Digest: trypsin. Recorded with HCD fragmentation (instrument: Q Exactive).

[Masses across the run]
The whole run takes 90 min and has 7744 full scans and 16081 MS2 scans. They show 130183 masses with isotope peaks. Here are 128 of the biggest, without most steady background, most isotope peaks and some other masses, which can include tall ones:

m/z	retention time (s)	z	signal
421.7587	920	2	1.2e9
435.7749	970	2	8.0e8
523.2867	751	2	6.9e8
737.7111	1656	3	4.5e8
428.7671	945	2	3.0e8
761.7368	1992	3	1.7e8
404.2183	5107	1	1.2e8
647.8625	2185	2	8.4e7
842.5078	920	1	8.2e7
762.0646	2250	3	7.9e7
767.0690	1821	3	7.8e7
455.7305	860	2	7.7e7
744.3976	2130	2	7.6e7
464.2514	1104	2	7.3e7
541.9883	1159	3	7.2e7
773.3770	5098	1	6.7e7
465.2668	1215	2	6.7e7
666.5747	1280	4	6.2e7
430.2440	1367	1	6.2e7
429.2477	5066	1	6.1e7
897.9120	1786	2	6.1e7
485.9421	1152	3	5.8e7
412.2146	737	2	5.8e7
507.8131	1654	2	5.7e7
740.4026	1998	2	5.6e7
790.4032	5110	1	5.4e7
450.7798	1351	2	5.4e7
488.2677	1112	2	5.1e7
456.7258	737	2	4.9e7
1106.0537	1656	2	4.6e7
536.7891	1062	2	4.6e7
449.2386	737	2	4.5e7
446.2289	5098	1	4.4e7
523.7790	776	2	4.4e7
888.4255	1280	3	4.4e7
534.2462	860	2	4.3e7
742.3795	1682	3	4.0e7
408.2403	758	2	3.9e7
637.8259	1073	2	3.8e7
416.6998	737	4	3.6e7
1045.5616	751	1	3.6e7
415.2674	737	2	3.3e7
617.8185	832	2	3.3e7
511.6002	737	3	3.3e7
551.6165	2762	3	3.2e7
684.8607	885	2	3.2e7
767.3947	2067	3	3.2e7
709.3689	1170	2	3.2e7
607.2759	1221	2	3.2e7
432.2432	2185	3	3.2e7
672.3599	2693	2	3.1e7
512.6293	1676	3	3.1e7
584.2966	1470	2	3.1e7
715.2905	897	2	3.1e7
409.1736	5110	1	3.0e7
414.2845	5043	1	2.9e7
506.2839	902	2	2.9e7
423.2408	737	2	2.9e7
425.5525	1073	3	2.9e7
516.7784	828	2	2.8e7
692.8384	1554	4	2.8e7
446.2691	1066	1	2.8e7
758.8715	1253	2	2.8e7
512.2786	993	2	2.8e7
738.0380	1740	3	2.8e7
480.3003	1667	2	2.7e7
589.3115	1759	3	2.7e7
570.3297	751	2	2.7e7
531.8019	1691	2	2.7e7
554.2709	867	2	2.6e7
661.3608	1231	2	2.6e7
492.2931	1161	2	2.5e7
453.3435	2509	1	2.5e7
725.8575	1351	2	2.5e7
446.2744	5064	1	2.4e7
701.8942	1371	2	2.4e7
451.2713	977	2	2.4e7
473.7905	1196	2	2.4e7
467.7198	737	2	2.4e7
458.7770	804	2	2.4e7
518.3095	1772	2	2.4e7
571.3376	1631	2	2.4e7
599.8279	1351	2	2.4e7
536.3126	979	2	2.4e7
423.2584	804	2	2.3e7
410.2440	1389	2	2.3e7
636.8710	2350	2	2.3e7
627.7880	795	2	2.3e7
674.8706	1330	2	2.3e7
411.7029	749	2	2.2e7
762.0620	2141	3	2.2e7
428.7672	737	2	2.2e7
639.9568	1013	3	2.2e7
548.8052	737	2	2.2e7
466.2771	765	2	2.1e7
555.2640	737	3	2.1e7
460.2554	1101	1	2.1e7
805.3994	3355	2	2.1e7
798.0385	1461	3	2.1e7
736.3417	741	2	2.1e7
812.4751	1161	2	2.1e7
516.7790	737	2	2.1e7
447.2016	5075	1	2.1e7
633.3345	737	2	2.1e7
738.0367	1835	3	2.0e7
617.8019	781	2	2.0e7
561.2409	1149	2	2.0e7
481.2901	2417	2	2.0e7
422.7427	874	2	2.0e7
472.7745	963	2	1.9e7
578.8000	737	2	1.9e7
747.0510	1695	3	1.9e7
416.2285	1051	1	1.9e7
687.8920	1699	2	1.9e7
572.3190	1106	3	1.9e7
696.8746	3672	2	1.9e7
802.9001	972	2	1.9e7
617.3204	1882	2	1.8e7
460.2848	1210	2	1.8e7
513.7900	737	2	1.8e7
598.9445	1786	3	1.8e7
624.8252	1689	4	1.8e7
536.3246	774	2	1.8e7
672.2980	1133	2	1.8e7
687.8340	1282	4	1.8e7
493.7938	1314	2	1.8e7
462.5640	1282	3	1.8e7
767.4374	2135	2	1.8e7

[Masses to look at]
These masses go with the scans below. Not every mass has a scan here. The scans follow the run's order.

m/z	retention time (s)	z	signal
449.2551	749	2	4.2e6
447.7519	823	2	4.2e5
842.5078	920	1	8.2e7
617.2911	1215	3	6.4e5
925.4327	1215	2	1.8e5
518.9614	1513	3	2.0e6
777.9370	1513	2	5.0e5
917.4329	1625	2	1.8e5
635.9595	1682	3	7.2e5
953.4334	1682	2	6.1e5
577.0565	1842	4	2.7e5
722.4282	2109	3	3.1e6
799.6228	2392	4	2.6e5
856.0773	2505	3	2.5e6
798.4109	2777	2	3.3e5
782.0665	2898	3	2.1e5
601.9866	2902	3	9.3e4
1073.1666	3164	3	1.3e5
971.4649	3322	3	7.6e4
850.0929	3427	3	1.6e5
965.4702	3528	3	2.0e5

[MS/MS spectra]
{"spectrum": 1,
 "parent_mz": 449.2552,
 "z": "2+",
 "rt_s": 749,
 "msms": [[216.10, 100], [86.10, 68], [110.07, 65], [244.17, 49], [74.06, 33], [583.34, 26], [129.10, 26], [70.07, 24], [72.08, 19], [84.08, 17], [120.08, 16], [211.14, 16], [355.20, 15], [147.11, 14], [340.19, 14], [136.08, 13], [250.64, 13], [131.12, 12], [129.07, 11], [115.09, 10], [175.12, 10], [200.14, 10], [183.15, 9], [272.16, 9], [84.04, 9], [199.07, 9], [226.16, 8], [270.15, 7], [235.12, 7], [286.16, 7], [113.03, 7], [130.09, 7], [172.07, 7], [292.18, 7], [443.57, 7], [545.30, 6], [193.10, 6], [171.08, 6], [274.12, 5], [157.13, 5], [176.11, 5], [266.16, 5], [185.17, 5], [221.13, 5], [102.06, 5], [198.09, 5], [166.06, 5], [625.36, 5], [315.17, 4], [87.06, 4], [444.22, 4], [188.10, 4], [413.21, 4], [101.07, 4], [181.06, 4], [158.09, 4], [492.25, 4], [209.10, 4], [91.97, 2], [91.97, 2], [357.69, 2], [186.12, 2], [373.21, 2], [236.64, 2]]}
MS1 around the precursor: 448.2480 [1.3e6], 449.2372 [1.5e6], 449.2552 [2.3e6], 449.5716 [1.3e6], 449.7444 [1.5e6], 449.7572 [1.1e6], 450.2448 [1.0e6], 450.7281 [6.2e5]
Leading candidate: TNVPIEPK, probability 99%
Marked peaks: 216.10: b2+ | 86.10: imm(L/I) | 244.17: y2+ | 74.06: a1+ | 583.34: y5+ | 129.10: y1-H2O+ | 70.07: imm(P) | 72.08: imm(V) | 84.08: imm(K-NH3) | 211.14: int. PI | 355.20: y3-H2O+ | 147.11: y1+ | 340.19: int. PIE | 183.15: int. PI-CO | 84.04: imm(E-H2O) | 199.07: b2-NH3+ | 226.16: y2-H2O+ | 130.09: y1-NH3+ | 292.18: y5++ | 102.06: imm(E) | 198.09: b2-H2O+ | 315.17: b3+ | 87.06: imm(N) | 188.10: a2+ | 373.21: y3+

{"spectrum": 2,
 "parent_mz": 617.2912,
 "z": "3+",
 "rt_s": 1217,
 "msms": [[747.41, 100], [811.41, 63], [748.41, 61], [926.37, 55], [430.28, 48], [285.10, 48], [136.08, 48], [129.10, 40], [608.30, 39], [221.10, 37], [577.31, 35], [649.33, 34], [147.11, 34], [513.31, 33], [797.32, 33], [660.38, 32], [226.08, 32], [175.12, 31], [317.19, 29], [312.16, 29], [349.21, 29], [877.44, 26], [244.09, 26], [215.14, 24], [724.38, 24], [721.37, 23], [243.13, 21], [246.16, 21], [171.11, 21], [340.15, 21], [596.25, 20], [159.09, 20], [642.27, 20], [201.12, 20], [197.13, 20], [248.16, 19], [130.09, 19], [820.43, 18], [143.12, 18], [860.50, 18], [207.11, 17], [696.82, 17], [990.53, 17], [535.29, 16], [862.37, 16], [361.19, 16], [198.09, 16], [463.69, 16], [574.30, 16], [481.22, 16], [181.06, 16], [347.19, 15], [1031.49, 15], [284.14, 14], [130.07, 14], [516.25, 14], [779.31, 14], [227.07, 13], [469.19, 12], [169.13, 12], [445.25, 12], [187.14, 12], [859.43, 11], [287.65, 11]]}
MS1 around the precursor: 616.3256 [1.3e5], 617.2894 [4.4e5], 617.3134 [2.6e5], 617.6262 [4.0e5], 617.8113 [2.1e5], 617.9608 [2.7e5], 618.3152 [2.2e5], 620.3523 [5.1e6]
Leading candidate: M(ox)HPVDSNELSFM(ox)LAAR, probability 99%
Marked peaks: 747.41: y7-CH4SO+ | 811.41: y7+ | 926.37: b8+ | 430.28: y4+ | 285.10: b2+ | 221.10: b2-CH4SO+ | 577.31: y5+ | 513.31: y5-CH4SO+ | 797.32: b7+ | 660.38: y6-CH4SO+ | 175.12: y1+ | 317.19: y3+ | 312.16: int. PVD | 724.38: y6+ | 246.16: y2+ | 596.25: b5+ | 642.27: int. PVDSNE | 860.50: y8-CH4SO+ | 862.37: b8-CH4SO+ | 463.69: b8++ | 481.22: b4+ | 779.31: b7-H2O+

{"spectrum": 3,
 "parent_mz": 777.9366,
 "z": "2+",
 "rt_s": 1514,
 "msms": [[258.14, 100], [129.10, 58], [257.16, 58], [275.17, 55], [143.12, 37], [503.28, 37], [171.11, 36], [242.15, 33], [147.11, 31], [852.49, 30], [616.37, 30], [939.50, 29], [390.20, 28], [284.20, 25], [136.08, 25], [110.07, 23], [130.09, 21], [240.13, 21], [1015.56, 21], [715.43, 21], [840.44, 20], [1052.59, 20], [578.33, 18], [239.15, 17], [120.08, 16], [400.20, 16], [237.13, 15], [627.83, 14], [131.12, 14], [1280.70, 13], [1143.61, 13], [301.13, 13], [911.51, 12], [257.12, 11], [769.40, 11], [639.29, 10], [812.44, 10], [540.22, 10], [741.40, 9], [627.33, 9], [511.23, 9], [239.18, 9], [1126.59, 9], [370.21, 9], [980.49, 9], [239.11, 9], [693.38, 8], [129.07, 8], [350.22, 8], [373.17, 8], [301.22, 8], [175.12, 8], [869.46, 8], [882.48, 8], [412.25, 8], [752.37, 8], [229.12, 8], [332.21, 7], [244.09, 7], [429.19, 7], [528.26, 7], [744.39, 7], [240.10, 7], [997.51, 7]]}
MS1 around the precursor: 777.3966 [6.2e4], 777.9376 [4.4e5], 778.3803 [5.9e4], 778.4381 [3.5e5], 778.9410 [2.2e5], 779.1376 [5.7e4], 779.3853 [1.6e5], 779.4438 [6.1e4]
Leading candidate: GLLQQYHVILDQK, probability 99%
Marked peaks: 258.14: y2-NH3+ | 129.10: y1-H2O+ | 257.16: y2-H2O+ | 275.17: y2+ | 143.12: a2+ | 503.28: y4+ | 171.11: b2+ | 242.15: int. LQ | 147.11: y1+ | 852.49: y7+ | 616.37: y5+ | 939.50: b8+ | 390.20: y3+ | 284.20: b3+ | 136.08: imm(Y) | 110.07: imm(H) | 130.09: y1-NH3+ | 1015.56: y8+ | 715.43: y6+ | 840.44: b7+ | 1052.59: b9+ | 400.20: int. YHV | 237.13: int. HV | 627.83: y10-NH3++ | 1280.70: b11+ | 1143.61: y9+ | 301.13: int. YH | 911.51: a8+ | 257.12: int. QQ | 812.44: a7+ | 627.33: y10-H2O++ | 1126.59: y9-NH3+ | 370.21: int. LQQ | 350.22: int. HVI | 373.17: y3-NH3+ | 412.25: b4+ | 229.12: int. LD | 244.09: int. DQ | 429.19: int. QYH | 528.26: int. QYHV

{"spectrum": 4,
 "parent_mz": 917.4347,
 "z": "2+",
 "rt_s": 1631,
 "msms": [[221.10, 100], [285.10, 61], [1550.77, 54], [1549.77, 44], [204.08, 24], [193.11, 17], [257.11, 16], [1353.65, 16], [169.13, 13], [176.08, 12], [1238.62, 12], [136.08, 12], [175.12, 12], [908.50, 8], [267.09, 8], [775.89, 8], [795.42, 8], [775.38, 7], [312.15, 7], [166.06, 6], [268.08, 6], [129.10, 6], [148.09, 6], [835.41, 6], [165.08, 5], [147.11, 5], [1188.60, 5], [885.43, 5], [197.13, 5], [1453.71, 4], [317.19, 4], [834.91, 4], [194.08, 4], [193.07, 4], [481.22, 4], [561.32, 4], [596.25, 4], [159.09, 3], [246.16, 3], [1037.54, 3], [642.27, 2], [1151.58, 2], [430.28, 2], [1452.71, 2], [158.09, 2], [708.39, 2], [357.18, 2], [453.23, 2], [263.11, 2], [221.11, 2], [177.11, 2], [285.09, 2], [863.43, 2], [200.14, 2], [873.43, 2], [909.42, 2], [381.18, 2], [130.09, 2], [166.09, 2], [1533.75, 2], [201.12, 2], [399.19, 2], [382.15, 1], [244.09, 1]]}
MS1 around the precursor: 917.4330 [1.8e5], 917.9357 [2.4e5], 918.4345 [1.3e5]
Relative to scan 2, this peptide measures about 16.00 Da lighter. The peaks in common include scan 2's b2+, b4+, b5+, y1+, y2+, y3+ and y4+. Shifted by that mass: scan 2's y5+ to 561.32, y6+ to 708.39, y7+ to 795.42.
Leading candidate: M(ox)HPVDSNELSFMLAAR, probability 99%
Marked peaks: 221.10: b2-CH4SO+ | 285.10: b2+ | 1550.77: y14+ isotope | 1549.77: y14+ | 257.11: a2+ | 1353.65: y12+ | 169.13: int. PV-CO | 1238.62: y11+ | 175.12: y1+ | 908.50: y8+ | 267.09: b2-H2O+ | 775.89: y14++ isotope | 795.42: y7+ | 775.38: y14++ | 312.15: int. PVD | 835.41: y15-H2O++ isotope | 885.43: precursor-CH4SO++ | 197.13: int. PV | 317.19: y3+ | 834.91: y15-H2O++ | 481.22: b4+ | 561.32: y5+ | 596.25: b5+ | 246.16: y2+ | 1037.54: y9+ | 642.27: int. PVDSNE | 1151.58: y10+ | 430.28: y4+ | 1452.71: y13+ | 158.09: y1-NH3+ | 708.39: y6+ | 357.18: int. NEL | 453.23: a4+ | 201.12: int. LS | 399.19: int. PVDS | 382.15: b3+ | 244.09: int. NE

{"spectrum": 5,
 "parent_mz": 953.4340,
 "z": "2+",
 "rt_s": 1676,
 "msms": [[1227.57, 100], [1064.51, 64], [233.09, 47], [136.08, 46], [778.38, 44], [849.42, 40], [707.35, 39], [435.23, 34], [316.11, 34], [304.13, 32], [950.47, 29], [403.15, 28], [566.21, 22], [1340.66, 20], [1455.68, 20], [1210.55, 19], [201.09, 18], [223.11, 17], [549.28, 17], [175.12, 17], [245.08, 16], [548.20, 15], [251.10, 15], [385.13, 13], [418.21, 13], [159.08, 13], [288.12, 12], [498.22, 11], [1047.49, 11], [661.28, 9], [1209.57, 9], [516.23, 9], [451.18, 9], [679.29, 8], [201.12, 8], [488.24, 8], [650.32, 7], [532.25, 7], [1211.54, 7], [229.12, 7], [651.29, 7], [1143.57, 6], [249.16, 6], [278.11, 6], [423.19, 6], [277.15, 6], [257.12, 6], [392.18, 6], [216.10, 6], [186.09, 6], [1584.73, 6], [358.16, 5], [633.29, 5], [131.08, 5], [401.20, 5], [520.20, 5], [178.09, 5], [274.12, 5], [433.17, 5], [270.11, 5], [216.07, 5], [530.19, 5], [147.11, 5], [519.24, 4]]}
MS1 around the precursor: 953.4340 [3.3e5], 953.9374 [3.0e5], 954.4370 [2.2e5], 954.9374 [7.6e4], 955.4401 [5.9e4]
Leading candidate: YSAEDIYNTAAGTNPYR, probability 99%
Marked peaks: 1227.57: y11+ | 1064.51: y10+ | 233.09: b2-H2O+ | 136.08: imm(Y) | 778.38: y7+ | 849.42: y8+ | 707.35: y6+ | 435.23: y3+ | 316.11: int. AED | 304.13: b3-H2O+ | 950.47: y9+ | 403.15: int. SAED | 566.21: b5+ | 1340.66: y12+ | 1455.68: y13+ | 1210.55: y11-NH3+ | 201.09: int. AE | 223.11: a2+ | 549.28: y4+ | 175.12: y1+ | 245.08: int. ED | 548.20: b5-H2O+ | 251.10: b2+ | 418.21: y3-NH3+ | 159.08: int. SA | 288.12: int. SAE | 1047.49: y10-NH3+ | 661.28: b6-H2O+ | 1209.57: y11-H2O+ | 451.18: b4+ | 679.29: b6+ | 201.12: int. DI-CO | 650.32: y5+ | 532.25: y4-NH3+ | 229.12: int. DI | 651.29: a6+ | 249.16: int. IY-CO | 278.11: int. YN | 423.19: a4+ | 277.15: int. IY | 392.18: int. DIY | 216.10: int. NT | 1584.73: y14+ | 358.16: int. EDI | 131.08: int. SA-CO | 433.17: b4-H2O+ | 270.11: int. SAE-H2O

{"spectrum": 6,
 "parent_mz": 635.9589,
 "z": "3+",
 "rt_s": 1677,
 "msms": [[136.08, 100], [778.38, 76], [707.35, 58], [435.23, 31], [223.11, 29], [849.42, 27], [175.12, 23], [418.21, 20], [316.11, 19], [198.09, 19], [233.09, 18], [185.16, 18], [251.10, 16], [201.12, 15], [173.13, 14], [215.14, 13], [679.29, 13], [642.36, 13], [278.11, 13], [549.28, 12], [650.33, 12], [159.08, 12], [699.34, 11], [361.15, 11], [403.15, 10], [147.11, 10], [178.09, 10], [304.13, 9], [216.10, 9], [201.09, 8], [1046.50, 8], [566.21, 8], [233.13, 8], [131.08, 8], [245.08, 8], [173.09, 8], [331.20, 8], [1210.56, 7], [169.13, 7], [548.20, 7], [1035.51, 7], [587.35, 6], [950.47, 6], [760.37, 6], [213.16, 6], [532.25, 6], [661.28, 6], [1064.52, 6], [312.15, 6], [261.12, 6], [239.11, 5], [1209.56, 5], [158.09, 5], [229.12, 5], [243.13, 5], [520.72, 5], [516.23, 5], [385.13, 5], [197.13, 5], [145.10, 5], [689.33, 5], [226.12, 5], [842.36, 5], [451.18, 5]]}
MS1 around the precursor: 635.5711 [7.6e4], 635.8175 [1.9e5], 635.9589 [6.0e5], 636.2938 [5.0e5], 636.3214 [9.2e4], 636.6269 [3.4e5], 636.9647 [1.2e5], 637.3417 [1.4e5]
Same neutral mass as scan 5, at another charge and at about the same time. Shared peaks include that scan's y3+, y4+, y5+, y6+, y7+, y8+, y9+ and y10+.
Leading candidate: YSAEDIYNTAAGTNPYR, probability 99%
Marked peaks: 136.08: imm(Y) | 778.38: y7+ | 707.35: y6+ | 435.23: y3+ | 223.11: a2+ | 849.42: y8+ | 175.12: y1+ | 418.21: y3-NH3+ | 316.11: int. AED | 198.09: int. NT-H2O | 233.09: b2-H2O+ | 251.10: b2+ | 201.12: int. DI-CO | 679.29: b6+ | 278.11: int. YN | 549.28: y4+ | 650.33: y5+ | 159.08: int. SA | 403.15: int. SAED | 304.13: b3-H2O+ | 216.10: int. NT | 201.09: int. AE | 1046.50: y10-H2O+ | 566.21: b5+ | 233.13: int. PY-CO | 131.08: int. SA-CO | 245.08: int. ED | 173.09: int. TA | 1210.56: y11-NH3+ | 548.20: b5-H2O+ | 950.47: y9+ | 760.37: y7-H2O+ | 532.25: y4-NH3+ | 661.28: b6-H2O+ | 1064.52: y10+ | 261.12: int. PY | 1209.56: y11-H2O+ | 158.09: y1-NH3+ | 229.12: int. DI | 145.10: int. TA-CO | 689.33: y6-H2O+ | 842.36: b7+ | 451.18: b4+

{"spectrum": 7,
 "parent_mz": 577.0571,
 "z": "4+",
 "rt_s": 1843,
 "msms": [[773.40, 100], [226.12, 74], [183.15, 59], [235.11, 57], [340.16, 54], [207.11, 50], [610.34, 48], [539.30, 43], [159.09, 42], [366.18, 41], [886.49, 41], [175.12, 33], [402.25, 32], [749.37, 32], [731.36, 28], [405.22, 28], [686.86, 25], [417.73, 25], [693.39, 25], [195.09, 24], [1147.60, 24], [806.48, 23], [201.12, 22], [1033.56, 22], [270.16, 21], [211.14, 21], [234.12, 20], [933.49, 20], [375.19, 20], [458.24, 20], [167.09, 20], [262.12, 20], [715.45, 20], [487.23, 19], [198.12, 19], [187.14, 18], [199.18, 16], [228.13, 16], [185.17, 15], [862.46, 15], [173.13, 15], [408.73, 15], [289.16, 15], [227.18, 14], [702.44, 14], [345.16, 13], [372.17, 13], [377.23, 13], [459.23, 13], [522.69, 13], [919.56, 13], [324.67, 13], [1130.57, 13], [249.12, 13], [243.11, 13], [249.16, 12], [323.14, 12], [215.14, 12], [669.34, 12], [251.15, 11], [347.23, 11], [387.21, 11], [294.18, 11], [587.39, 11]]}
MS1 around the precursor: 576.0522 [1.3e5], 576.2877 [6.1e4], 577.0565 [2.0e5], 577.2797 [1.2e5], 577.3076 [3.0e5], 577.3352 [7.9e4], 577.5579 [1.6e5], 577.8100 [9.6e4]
Leading candidate: PIGHWGTIAPQNFIYAHLNR, probability 99%
Marked peaks: 773.40: y6+ | 226.12: int. PQ | 183.15: a2+ | 235.11: int. YA | 340.16: int. PQN | 207.11: int. YA-CO | 610.34: y5+ | 539.30: y4+ | 159.09: imm(W) | 366.18: b7-H2O++ | 886.49: y7+ | 175.12: y1+ | 402.25: y3+ | 749.37: b7+ | 731.36: b7-H2O+ | 405.22: b4+ | 686.86: y11++ | 195.09: int. GH | 1147.60: y9+ | 1033.56: y8+ | 270.16: y4++ | 211.14: b2+ | 234.12: int. NF-CO | 933.49: b9+ | 375.19: b7++ | 458.24: y11+++ | 167.09: int. GH-CO | 262.12: int. NF | 487.23: int. PQNF | 198.12: int. PQ-CO | 187.14: int. TI-CO | 228.13: int. LN | 862.46: b8+ | 289.16: y2+ | 345.16: int. WGT | 372.17: int. YAH | 377.23: a4+ | 324.67: b6++ | 1130.57: y9-NH3+ | 243.11: int. QN | 215.14: int. TI | 251.15: int. HL | 387.21: y6++

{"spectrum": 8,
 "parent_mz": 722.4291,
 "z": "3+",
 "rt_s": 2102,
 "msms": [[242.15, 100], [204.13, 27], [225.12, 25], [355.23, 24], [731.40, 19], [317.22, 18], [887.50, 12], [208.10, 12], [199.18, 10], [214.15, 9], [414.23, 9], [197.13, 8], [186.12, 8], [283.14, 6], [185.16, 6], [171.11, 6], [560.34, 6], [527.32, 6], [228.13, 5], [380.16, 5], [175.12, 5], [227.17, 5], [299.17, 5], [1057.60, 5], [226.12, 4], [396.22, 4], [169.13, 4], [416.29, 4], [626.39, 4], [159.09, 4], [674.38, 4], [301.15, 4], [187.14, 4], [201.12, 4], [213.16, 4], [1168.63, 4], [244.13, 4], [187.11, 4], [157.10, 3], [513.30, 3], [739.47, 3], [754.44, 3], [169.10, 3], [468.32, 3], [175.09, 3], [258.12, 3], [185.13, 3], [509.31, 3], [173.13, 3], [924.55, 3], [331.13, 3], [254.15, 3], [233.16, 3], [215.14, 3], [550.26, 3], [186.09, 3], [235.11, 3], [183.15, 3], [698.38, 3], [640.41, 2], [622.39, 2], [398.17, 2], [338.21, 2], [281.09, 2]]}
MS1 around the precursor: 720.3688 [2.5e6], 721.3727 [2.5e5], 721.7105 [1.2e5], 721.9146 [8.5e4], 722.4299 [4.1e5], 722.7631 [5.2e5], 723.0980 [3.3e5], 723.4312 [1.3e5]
Leading candidate: LQIIGN(deam)KLVQGLGVGNGSVIGK, probability 60% or LQIIGNKLVQ(deam)GLGVGNGSVIGK, probability 20% or LQIIGNKLVQGLGVGNGSVIGK picked at isotope +1, probability 10%
Deamidation and a 13C precursor both add about 1 Da.
Marked peaks (best match): 242.15: b2+ | 204.13: y2+ | 225.12: b2-NH3+ | 355.23: b3+ | 731.40: y8+ | 317.22: y3+ | 887.50: y10+ | 199.18: int. II-CO | 214.15: a2+ | 414.23: int. IGN(deam)K | 186.12: y2-H2O+ | 185.16: int. LV-CO | 171.11: int. IG | 560.34: y6+ | 228.13: int. VQ | 227.17: int. II | 299.17: int. QGL | 1057.60: y12+ | 416.29: y4+ | 674.38: y7+ | 301.15: int. GN(deam)K | 213.16: int. LV | 1168.63: y13-NH3+ | 244.13: int. N(deam)K | 187.11: y2-NH3+ | 157.10: int. GV | 754.44: y16-H2O++ | 468.32: b4+ | 186.09: int. QG | 338.21: b3-NH3+

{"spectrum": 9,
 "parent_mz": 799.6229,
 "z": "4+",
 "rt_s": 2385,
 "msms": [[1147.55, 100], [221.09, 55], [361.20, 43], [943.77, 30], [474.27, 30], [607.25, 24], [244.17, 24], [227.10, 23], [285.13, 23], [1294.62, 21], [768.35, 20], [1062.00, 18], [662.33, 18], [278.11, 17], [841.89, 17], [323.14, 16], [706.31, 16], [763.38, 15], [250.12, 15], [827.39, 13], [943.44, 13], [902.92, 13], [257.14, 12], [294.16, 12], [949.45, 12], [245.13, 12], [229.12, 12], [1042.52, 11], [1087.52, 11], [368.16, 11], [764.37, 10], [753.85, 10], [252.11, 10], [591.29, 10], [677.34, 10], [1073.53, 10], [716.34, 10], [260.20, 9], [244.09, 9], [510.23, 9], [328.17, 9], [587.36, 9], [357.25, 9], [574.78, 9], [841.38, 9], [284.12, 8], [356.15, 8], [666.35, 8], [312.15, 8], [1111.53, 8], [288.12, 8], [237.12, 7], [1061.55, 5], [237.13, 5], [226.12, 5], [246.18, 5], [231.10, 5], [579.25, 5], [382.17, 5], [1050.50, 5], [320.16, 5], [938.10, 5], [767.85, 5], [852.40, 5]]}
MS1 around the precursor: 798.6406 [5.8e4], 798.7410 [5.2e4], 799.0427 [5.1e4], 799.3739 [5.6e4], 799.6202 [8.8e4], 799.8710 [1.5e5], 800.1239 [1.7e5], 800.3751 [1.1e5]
Leading candidate: GYFPEENHVGYVTN(deam)GVHFPTWTATEWR, probability 85%
Marked peaks: 1147.55: y9+ | 221.09: b2+ | 361.20: y2+ | 943.77: y24+++ isotope | 607.25: int. PEENH | 1294.62: y10+ | 1062.00: y18++ | 662.33: y5+ | 706.31: int. PEENHV | 763.38: y6+ | 943.44: y24+++ | 294.16: int. HVG | 949.45: y7+ | 368.16: b3+ | 591.29: y4+ | 716.34: y11++ | 356.15: int. PEE | 1111.53: y19++ | 1050.50: y8+ | 320.16: int. VGY

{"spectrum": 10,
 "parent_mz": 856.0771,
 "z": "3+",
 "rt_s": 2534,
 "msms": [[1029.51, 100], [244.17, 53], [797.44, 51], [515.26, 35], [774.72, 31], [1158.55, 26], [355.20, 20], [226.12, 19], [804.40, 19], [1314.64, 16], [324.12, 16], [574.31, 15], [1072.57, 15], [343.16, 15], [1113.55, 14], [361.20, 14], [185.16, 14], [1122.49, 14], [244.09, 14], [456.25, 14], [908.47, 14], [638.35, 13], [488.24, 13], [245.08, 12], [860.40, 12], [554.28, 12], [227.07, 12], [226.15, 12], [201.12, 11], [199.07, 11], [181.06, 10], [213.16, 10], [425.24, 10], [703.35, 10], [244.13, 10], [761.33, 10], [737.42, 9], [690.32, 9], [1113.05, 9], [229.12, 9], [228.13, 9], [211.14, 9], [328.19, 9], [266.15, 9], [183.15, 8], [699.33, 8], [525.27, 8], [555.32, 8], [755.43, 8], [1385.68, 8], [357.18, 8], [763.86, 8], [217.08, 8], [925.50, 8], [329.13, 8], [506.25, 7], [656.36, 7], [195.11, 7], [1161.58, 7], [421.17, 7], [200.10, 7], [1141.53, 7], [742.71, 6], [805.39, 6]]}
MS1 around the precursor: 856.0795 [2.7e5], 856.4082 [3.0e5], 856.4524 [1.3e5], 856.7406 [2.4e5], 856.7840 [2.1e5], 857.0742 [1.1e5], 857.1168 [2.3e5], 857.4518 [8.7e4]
Leading candidate: EDPPAC(cam)YATVFDKFQPLVDEPK, probability 90%
Marked peaks: 244.17: y2+ | 797.44: y7+ | 774.72: y20+++ | 355.20: y3-H2O+ | 324.12: b3-H2O+ | 1072.57: y9+ | 1113.55: y19++ isotope | 908.47: y8-NH3+ | 488.24: y4+ | 245.08: b2+ | 554.28: int. PLVDE | 227.07: b2-H2O+ | 226.15: y2-H2O+ | 425.24: int. PLVD | 1113.05: y19++ | 266.15: int. PPA | 217.08: a2+ | 925.50: y8+ | 329.13: int. PAC(cam) | 1161.58: y20++ | 421.17: b4-H2O+
Apparently also in the isolation window: VLDGAVTVLDAQAGVEPQTENVWR (3+), giving 213.16: b2+ | 328.19: b3+ | 361.20: y2+ | 456.25: b5+ | 574.31: y4+ | 656.36: b7+ | 703.35: y5+ | 755.43: b8+ | 804.40: y6+ | 1029.51: y8+ | 1158.55: y9+ | 1314.64: y11+ | 1385.68: y12+

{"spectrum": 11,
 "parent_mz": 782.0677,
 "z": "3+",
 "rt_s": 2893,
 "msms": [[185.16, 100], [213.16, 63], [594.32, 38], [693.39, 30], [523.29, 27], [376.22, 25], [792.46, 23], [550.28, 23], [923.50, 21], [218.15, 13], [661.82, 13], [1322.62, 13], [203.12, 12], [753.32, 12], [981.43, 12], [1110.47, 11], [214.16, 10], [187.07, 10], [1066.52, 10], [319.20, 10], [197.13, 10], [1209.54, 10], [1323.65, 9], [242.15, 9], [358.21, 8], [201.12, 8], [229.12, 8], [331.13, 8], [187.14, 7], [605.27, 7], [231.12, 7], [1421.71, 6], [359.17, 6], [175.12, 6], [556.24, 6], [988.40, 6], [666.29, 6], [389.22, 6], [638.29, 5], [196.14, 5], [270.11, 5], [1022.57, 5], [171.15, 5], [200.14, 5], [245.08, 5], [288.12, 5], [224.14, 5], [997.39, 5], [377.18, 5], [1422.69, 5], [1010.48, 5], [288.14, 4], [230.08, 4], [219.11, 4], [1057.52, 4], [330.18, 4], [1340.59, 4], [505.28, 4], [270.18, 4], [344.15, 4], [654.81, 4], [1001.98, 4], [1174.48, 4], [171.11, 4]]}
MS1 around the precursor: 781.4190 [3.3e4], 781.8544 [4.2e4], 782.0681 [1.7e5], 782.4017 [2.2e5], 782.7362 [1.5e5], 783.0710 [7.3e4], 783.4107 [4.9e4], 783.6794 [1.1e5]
Leading candidate: IVLDSDNHALDEVMVVAFGTAK, probability 90%
Marked peaks: 185.16: a2+ | 213.16: b2+ | 594.32: y6+ | 693.39: y7+ | 523.29: y5+ | 376.22: y4+ | 792.46: y8+ | 923.50: y9+ | 218.15: y2+ | 661.82: b12++ | 1322.62: b12+ | 203.12: int. VM-CO | 1066.52: y20++ | 319.20: y3+ | 358.21: y4-H2O+ | 201.12: y2-NH3+ | 229.12: int. LD | 231.12: int. VM | 1022.57: y10+ | 200.14: y2-H2O+ | 245.08: int. DE | 377.18: int. AFGT | 230.08: int. DN | 219.11: int. AF | 1057.52: y20-H2O++ | 330.18: int. VMV | 505.28: y5-H2O+ | 270.18: int. VVA | 344.15: int. DEV | 171.11: int. VA

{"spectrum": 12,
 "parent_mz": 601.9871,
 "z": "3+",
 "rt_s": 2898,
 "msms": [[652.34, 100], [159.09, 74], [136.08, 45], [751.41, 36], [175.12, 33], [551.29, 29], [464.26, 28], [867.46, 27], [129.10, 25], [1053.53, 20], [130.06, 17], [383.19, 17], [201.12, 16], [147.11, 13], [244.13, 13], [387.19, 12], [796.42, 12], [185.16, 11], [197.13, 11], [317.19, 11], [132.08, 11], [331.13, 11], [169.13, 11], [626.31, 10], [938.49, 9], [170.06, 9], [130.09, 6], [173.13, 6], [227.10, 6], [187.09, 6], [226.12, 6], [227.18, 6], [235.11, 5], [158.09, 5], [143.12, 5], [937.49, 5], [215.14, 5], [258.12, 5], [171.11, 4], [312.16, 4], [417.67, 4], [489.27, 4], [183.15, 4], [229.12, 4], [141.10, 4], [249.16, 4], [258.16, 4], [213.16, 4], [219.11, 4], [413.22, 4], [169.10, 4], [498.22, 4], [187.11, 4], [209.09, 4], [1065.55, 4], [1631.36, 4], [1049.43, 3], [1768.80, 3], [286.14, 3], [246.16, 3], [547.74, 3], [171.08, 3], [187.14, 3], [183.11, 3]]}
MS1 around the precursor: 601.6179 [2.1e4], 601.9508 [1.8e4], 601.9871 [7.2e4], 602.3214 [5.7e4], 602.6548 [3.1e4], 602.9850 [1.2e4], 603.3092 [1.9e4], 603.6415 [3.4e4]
Leading candidate: KDPVADLGAWVTSFAAR, probability 99%
Marked peaks: 652.34: y6+ | 159.09: imm(W) | 751.41: y7+ | 175.12: y1+ | 551.29: y5+ | 464.26: y4+ | 867.46: b9+ | 1053.53: b10+ | 383.19: int. DPVA | 201.12: int. VT | 244.13: b2+ | 796.42: b8+ | 197.13: int. PV | 317.19: y3+ | 169.13: int. PV-CO | 626.31: b6+ | 173.13: int. VT-CO | 227.10: b2-NH3+ | 226.12: b2-H2O+ | 235.11: int. SF | 158.09: y1-NH3+ | 143.12: int. VA-CO | 937.49: y8+ | 258.12: int. AW | 171.11: int. VA | 312.16: int. DPV | 229.12: int. DL | 219.11: int. FA | 1065.55: y10+ | 286.14: int. VAD | 246.16: y2+ | 183.11: int. VT-H2O

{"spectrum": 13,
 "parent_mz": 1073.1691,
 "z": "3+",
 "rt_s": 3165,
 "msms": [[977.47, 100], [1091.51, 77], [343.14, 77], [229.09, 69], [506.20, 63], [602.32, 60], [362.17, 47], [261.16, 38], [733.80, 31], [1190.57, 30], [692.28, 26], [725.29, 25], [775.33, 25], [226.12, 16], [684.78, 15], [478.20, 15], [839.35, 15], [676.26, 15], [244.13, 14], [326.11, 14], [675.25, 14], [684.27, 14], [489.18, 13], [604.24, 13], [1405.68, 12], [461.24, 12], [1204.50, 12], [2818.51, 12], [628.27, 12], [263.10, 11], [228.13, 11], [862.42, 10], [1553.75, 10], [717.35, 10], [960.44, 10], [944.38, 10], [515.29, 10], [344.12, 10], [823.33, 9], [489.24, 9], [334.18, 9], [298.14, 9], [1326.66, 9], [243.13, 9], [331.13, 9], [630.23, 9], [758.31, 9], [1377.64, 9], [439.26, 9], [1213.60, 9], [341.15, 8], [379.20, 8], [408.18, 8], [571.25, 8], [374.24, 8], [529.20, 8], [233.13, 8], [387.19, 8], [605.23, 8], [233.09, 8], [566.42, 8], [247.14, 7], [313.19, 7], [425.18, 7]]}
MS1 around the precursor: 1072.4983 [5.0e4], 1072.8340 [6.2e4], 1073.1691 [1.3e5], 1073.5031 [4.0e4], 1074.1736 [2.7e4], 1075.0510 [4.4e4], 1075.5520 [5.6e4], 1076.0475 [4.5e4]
Leading candidate: not identified

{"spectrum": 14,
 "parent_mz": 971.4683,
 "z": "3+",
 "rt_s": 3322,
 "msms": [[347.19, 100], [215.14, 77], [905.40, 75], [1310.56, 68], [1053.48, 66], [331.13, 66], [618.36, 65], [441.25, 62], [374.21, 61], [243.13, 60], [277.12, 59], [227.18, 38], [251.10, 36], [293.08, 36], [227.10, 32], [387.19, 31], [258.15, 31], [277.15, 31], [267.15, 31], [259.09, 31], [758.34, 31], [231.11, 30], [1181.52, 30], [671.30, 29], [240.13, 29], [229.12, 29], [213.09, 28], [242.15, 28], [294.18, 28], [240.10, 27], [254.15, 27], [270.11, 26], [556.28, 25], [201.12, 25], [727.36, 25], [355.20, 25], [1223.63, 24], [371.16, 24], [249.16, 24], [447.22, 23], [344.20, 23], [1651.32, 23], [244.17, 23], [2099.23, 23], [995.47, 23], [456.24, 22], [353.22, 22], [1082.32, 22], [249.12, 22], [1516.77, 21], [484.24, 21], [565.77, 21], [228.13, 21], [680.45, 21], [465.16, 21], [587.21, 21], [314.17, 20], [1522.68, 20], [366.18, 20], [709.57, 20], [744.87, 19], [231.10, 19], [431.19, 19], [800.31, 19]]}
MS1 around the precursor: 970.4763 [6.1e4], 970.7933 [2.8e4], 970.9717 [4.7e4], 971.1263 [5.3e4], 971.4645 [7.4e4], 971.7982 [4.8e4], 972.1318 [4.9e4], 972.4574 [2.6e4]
Leading candidate: LIM(ox)TPEKELEGETIEEFFSDDFFK picked at isotope +2, probability 90%
Marked peaks: 905.40: y7+ | 1310.56: y10+ | 441.25: y3+ | 374.21: b3+ | 227.18: b2+ | 277.15: y2-NH3+ | 758.34: y6+ | 1181.52: y9+ | 671.30: y5+ | 294.18: y2+ | 556.28: y4+ | 355.20: int. PEK | 371.16: y6-NH3++ | 456.24: int. TPEK | 484.24: int. PEKE | 465.16: int. FSDD

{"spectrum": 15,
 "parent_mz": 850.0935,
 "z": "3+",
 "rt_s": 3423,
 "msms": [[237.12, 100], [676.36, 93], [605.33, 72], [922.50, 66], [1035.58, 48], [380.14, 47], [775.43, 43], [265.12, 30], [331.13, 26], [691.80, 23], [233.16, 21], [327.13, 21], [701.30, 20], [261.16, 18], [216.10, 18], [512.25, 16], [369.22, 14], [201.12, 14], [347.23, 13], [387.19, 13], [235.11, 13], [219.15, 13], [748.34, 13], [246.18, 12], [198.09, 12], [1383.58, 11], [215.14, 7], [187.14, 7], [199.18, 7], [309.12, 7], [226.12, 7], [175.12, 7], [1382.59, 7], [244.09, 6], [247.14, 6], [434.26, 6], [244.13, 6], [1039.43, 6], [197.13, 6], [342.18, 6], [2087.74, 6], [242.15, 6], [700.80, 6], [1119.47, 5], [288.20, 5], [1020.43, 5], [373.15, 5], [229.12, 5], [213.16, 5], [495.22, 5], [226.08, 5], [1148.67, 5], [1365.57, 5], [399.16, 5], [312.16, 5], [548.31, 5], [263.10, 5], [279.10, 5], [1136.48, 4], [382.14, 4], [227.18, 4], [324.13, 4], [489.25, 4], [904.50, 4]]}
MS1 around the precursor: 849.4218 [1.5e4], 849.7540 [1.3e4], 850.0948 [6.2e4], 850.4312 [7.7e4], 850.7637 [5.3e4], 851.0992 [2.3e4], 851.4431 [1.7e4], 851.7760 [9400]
Leading candidate: TYDFSNNTIENTILFVAGNSTVK, probability 99%
Marked peaks: 237.12: a2+ | 676.36: y7+ | 605.33: y6+ | 922.50: y9+ | 1035.58: y10+ | 380.14: b3+ | 775.43: y8+ | 265.12: b2+ | 233.16: int. LF-CO | 261.16: int. LF | 216.10: int. NT | 201.12: int. TV | 347.23: y3+ | 235.11: int. FS | 219.15: int. FV-CO | 246.18: y2+ | 198.09: int. NT-H2O | 215.14: int. TI | 187.14: int. TI-CO | 199.18: int. IL-CO | 1382.59: b12-H2O+ | 244.09: int. EN | 247.14: int. FV | 434.26: y4+ | 1039.43: b9-NH3+ | 197.13: int. TI-H2O | 342.18: int. VAGN | 226.08: int. EN-H2O | 1148.67: y11+ | 548.31: y5+ | 263.10: int. DF | 279.10: int. YD | 227.18: int. IL

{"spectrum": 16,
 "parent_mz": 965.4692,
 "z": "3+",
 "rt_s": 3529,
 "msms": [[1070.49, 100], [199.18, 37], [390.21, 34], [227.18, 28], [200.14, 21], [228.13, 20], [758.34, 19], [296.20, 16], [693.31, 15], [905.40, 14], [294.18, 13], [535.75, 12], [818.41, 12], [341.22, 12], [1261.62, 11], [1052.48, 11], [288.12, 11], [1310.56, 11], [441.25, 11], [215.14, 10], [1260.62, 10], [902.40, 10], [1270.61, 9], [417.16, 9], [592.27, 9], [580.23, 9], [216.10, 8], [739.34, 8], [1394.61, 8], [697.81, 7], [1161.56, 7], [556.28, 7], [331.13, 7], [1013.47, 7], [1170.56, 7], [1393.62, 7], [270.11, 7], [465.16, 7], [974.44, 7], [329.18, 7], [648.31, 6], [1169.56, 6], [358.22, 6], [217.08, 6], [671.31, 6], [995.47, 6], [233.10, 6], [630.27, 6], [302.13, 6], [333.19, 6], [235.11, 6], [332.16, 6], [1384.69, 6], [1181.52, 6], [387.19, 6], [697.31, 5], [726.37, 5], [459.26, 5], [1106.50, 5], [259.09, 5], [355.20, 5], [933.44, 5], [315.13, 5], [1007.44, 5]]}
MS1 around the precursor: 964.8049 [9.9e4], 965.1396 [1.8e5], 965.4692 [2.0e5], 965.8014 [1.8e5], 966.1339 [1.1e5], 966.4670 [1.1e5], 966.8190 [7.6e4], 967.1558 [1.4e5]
Leading candidate: LIMTPEKELEGETIEEFFSDDFFK, probability 90%
Marked peaks: 199.18: a2+ | 227.18: b2+ | 758.34: y6+ | 905.40: y7+ | 294.18: y2+ | 1052.48: y8+ | 288.12: int. GET | 1310.56: y10+ | 441.25: y3+ | 417.16: int. EGET | 556.28: y4+ | 270.11: int. GET-H2O | 465.16: int. FSDD | 358.22: b3+ | 671.31: y5+ | 1181.52: y9+ | 387.19: int. EKE | 726.37: int. PEKELE | 459.26: b4+ | 355.20: int. PEK
Apparently also in the isolation window: NILSQIVDIDGIWEGTR (2+), giving 228.13: b2+ | 333.19: y3+ | 341.22: b3+ | 648.31: y5+ | 818.41: y7+ | 933.44: y8+ | 1161.56: y10+ | 1260.62: y11+

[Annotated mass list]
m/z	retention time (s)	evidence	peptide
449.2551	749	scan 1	TNVPIEPK
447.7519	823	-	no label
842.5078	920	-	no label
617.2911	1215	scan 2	M(ox)HPVDSNELSFM(ox)LAAR
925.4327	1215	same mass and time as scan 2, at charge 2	M(ox)HPVDSNELSFM(ox)LAAR
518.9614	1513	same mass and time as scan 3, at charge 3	GLLQQYHVILDQK
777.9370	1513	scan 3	GLLQQYHVILDQK
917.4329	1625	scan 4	M(ox)HPVDSNELSFMLAAR
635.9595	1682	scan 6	YSAEDIYNTAAGTNPYR
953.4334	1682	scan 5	YSAEDIYNTAAGTNPYR
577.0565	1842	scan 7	PIGHWGTIAPQNFIYAHLNR
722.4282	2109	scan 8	LQIIGN(deam)KLVQGLGVGNGSVIGK (uncertain)
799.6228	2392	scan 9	GYFPEENHVGYVTN(deam)GVHFPTWTATEWR
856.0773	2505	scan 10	EDPPAC(cam)YATVFDKFQPLVDEPK
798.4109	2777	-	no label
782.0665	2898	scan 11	IVLDSDNHALDEVMVVAFGTAK
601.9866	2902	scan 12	KDPVADLGAWVTSFAAR
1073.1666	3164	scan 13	no label
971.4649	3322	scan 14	LIM(ox)TPEKELEGETIEEFFSDDFFK picked at isotope +2
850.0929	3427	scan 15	TYDFSNNTIENTILFVAGNSTVK
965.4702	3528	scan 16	LIMTPEKELEGETIEEFFSDDFFK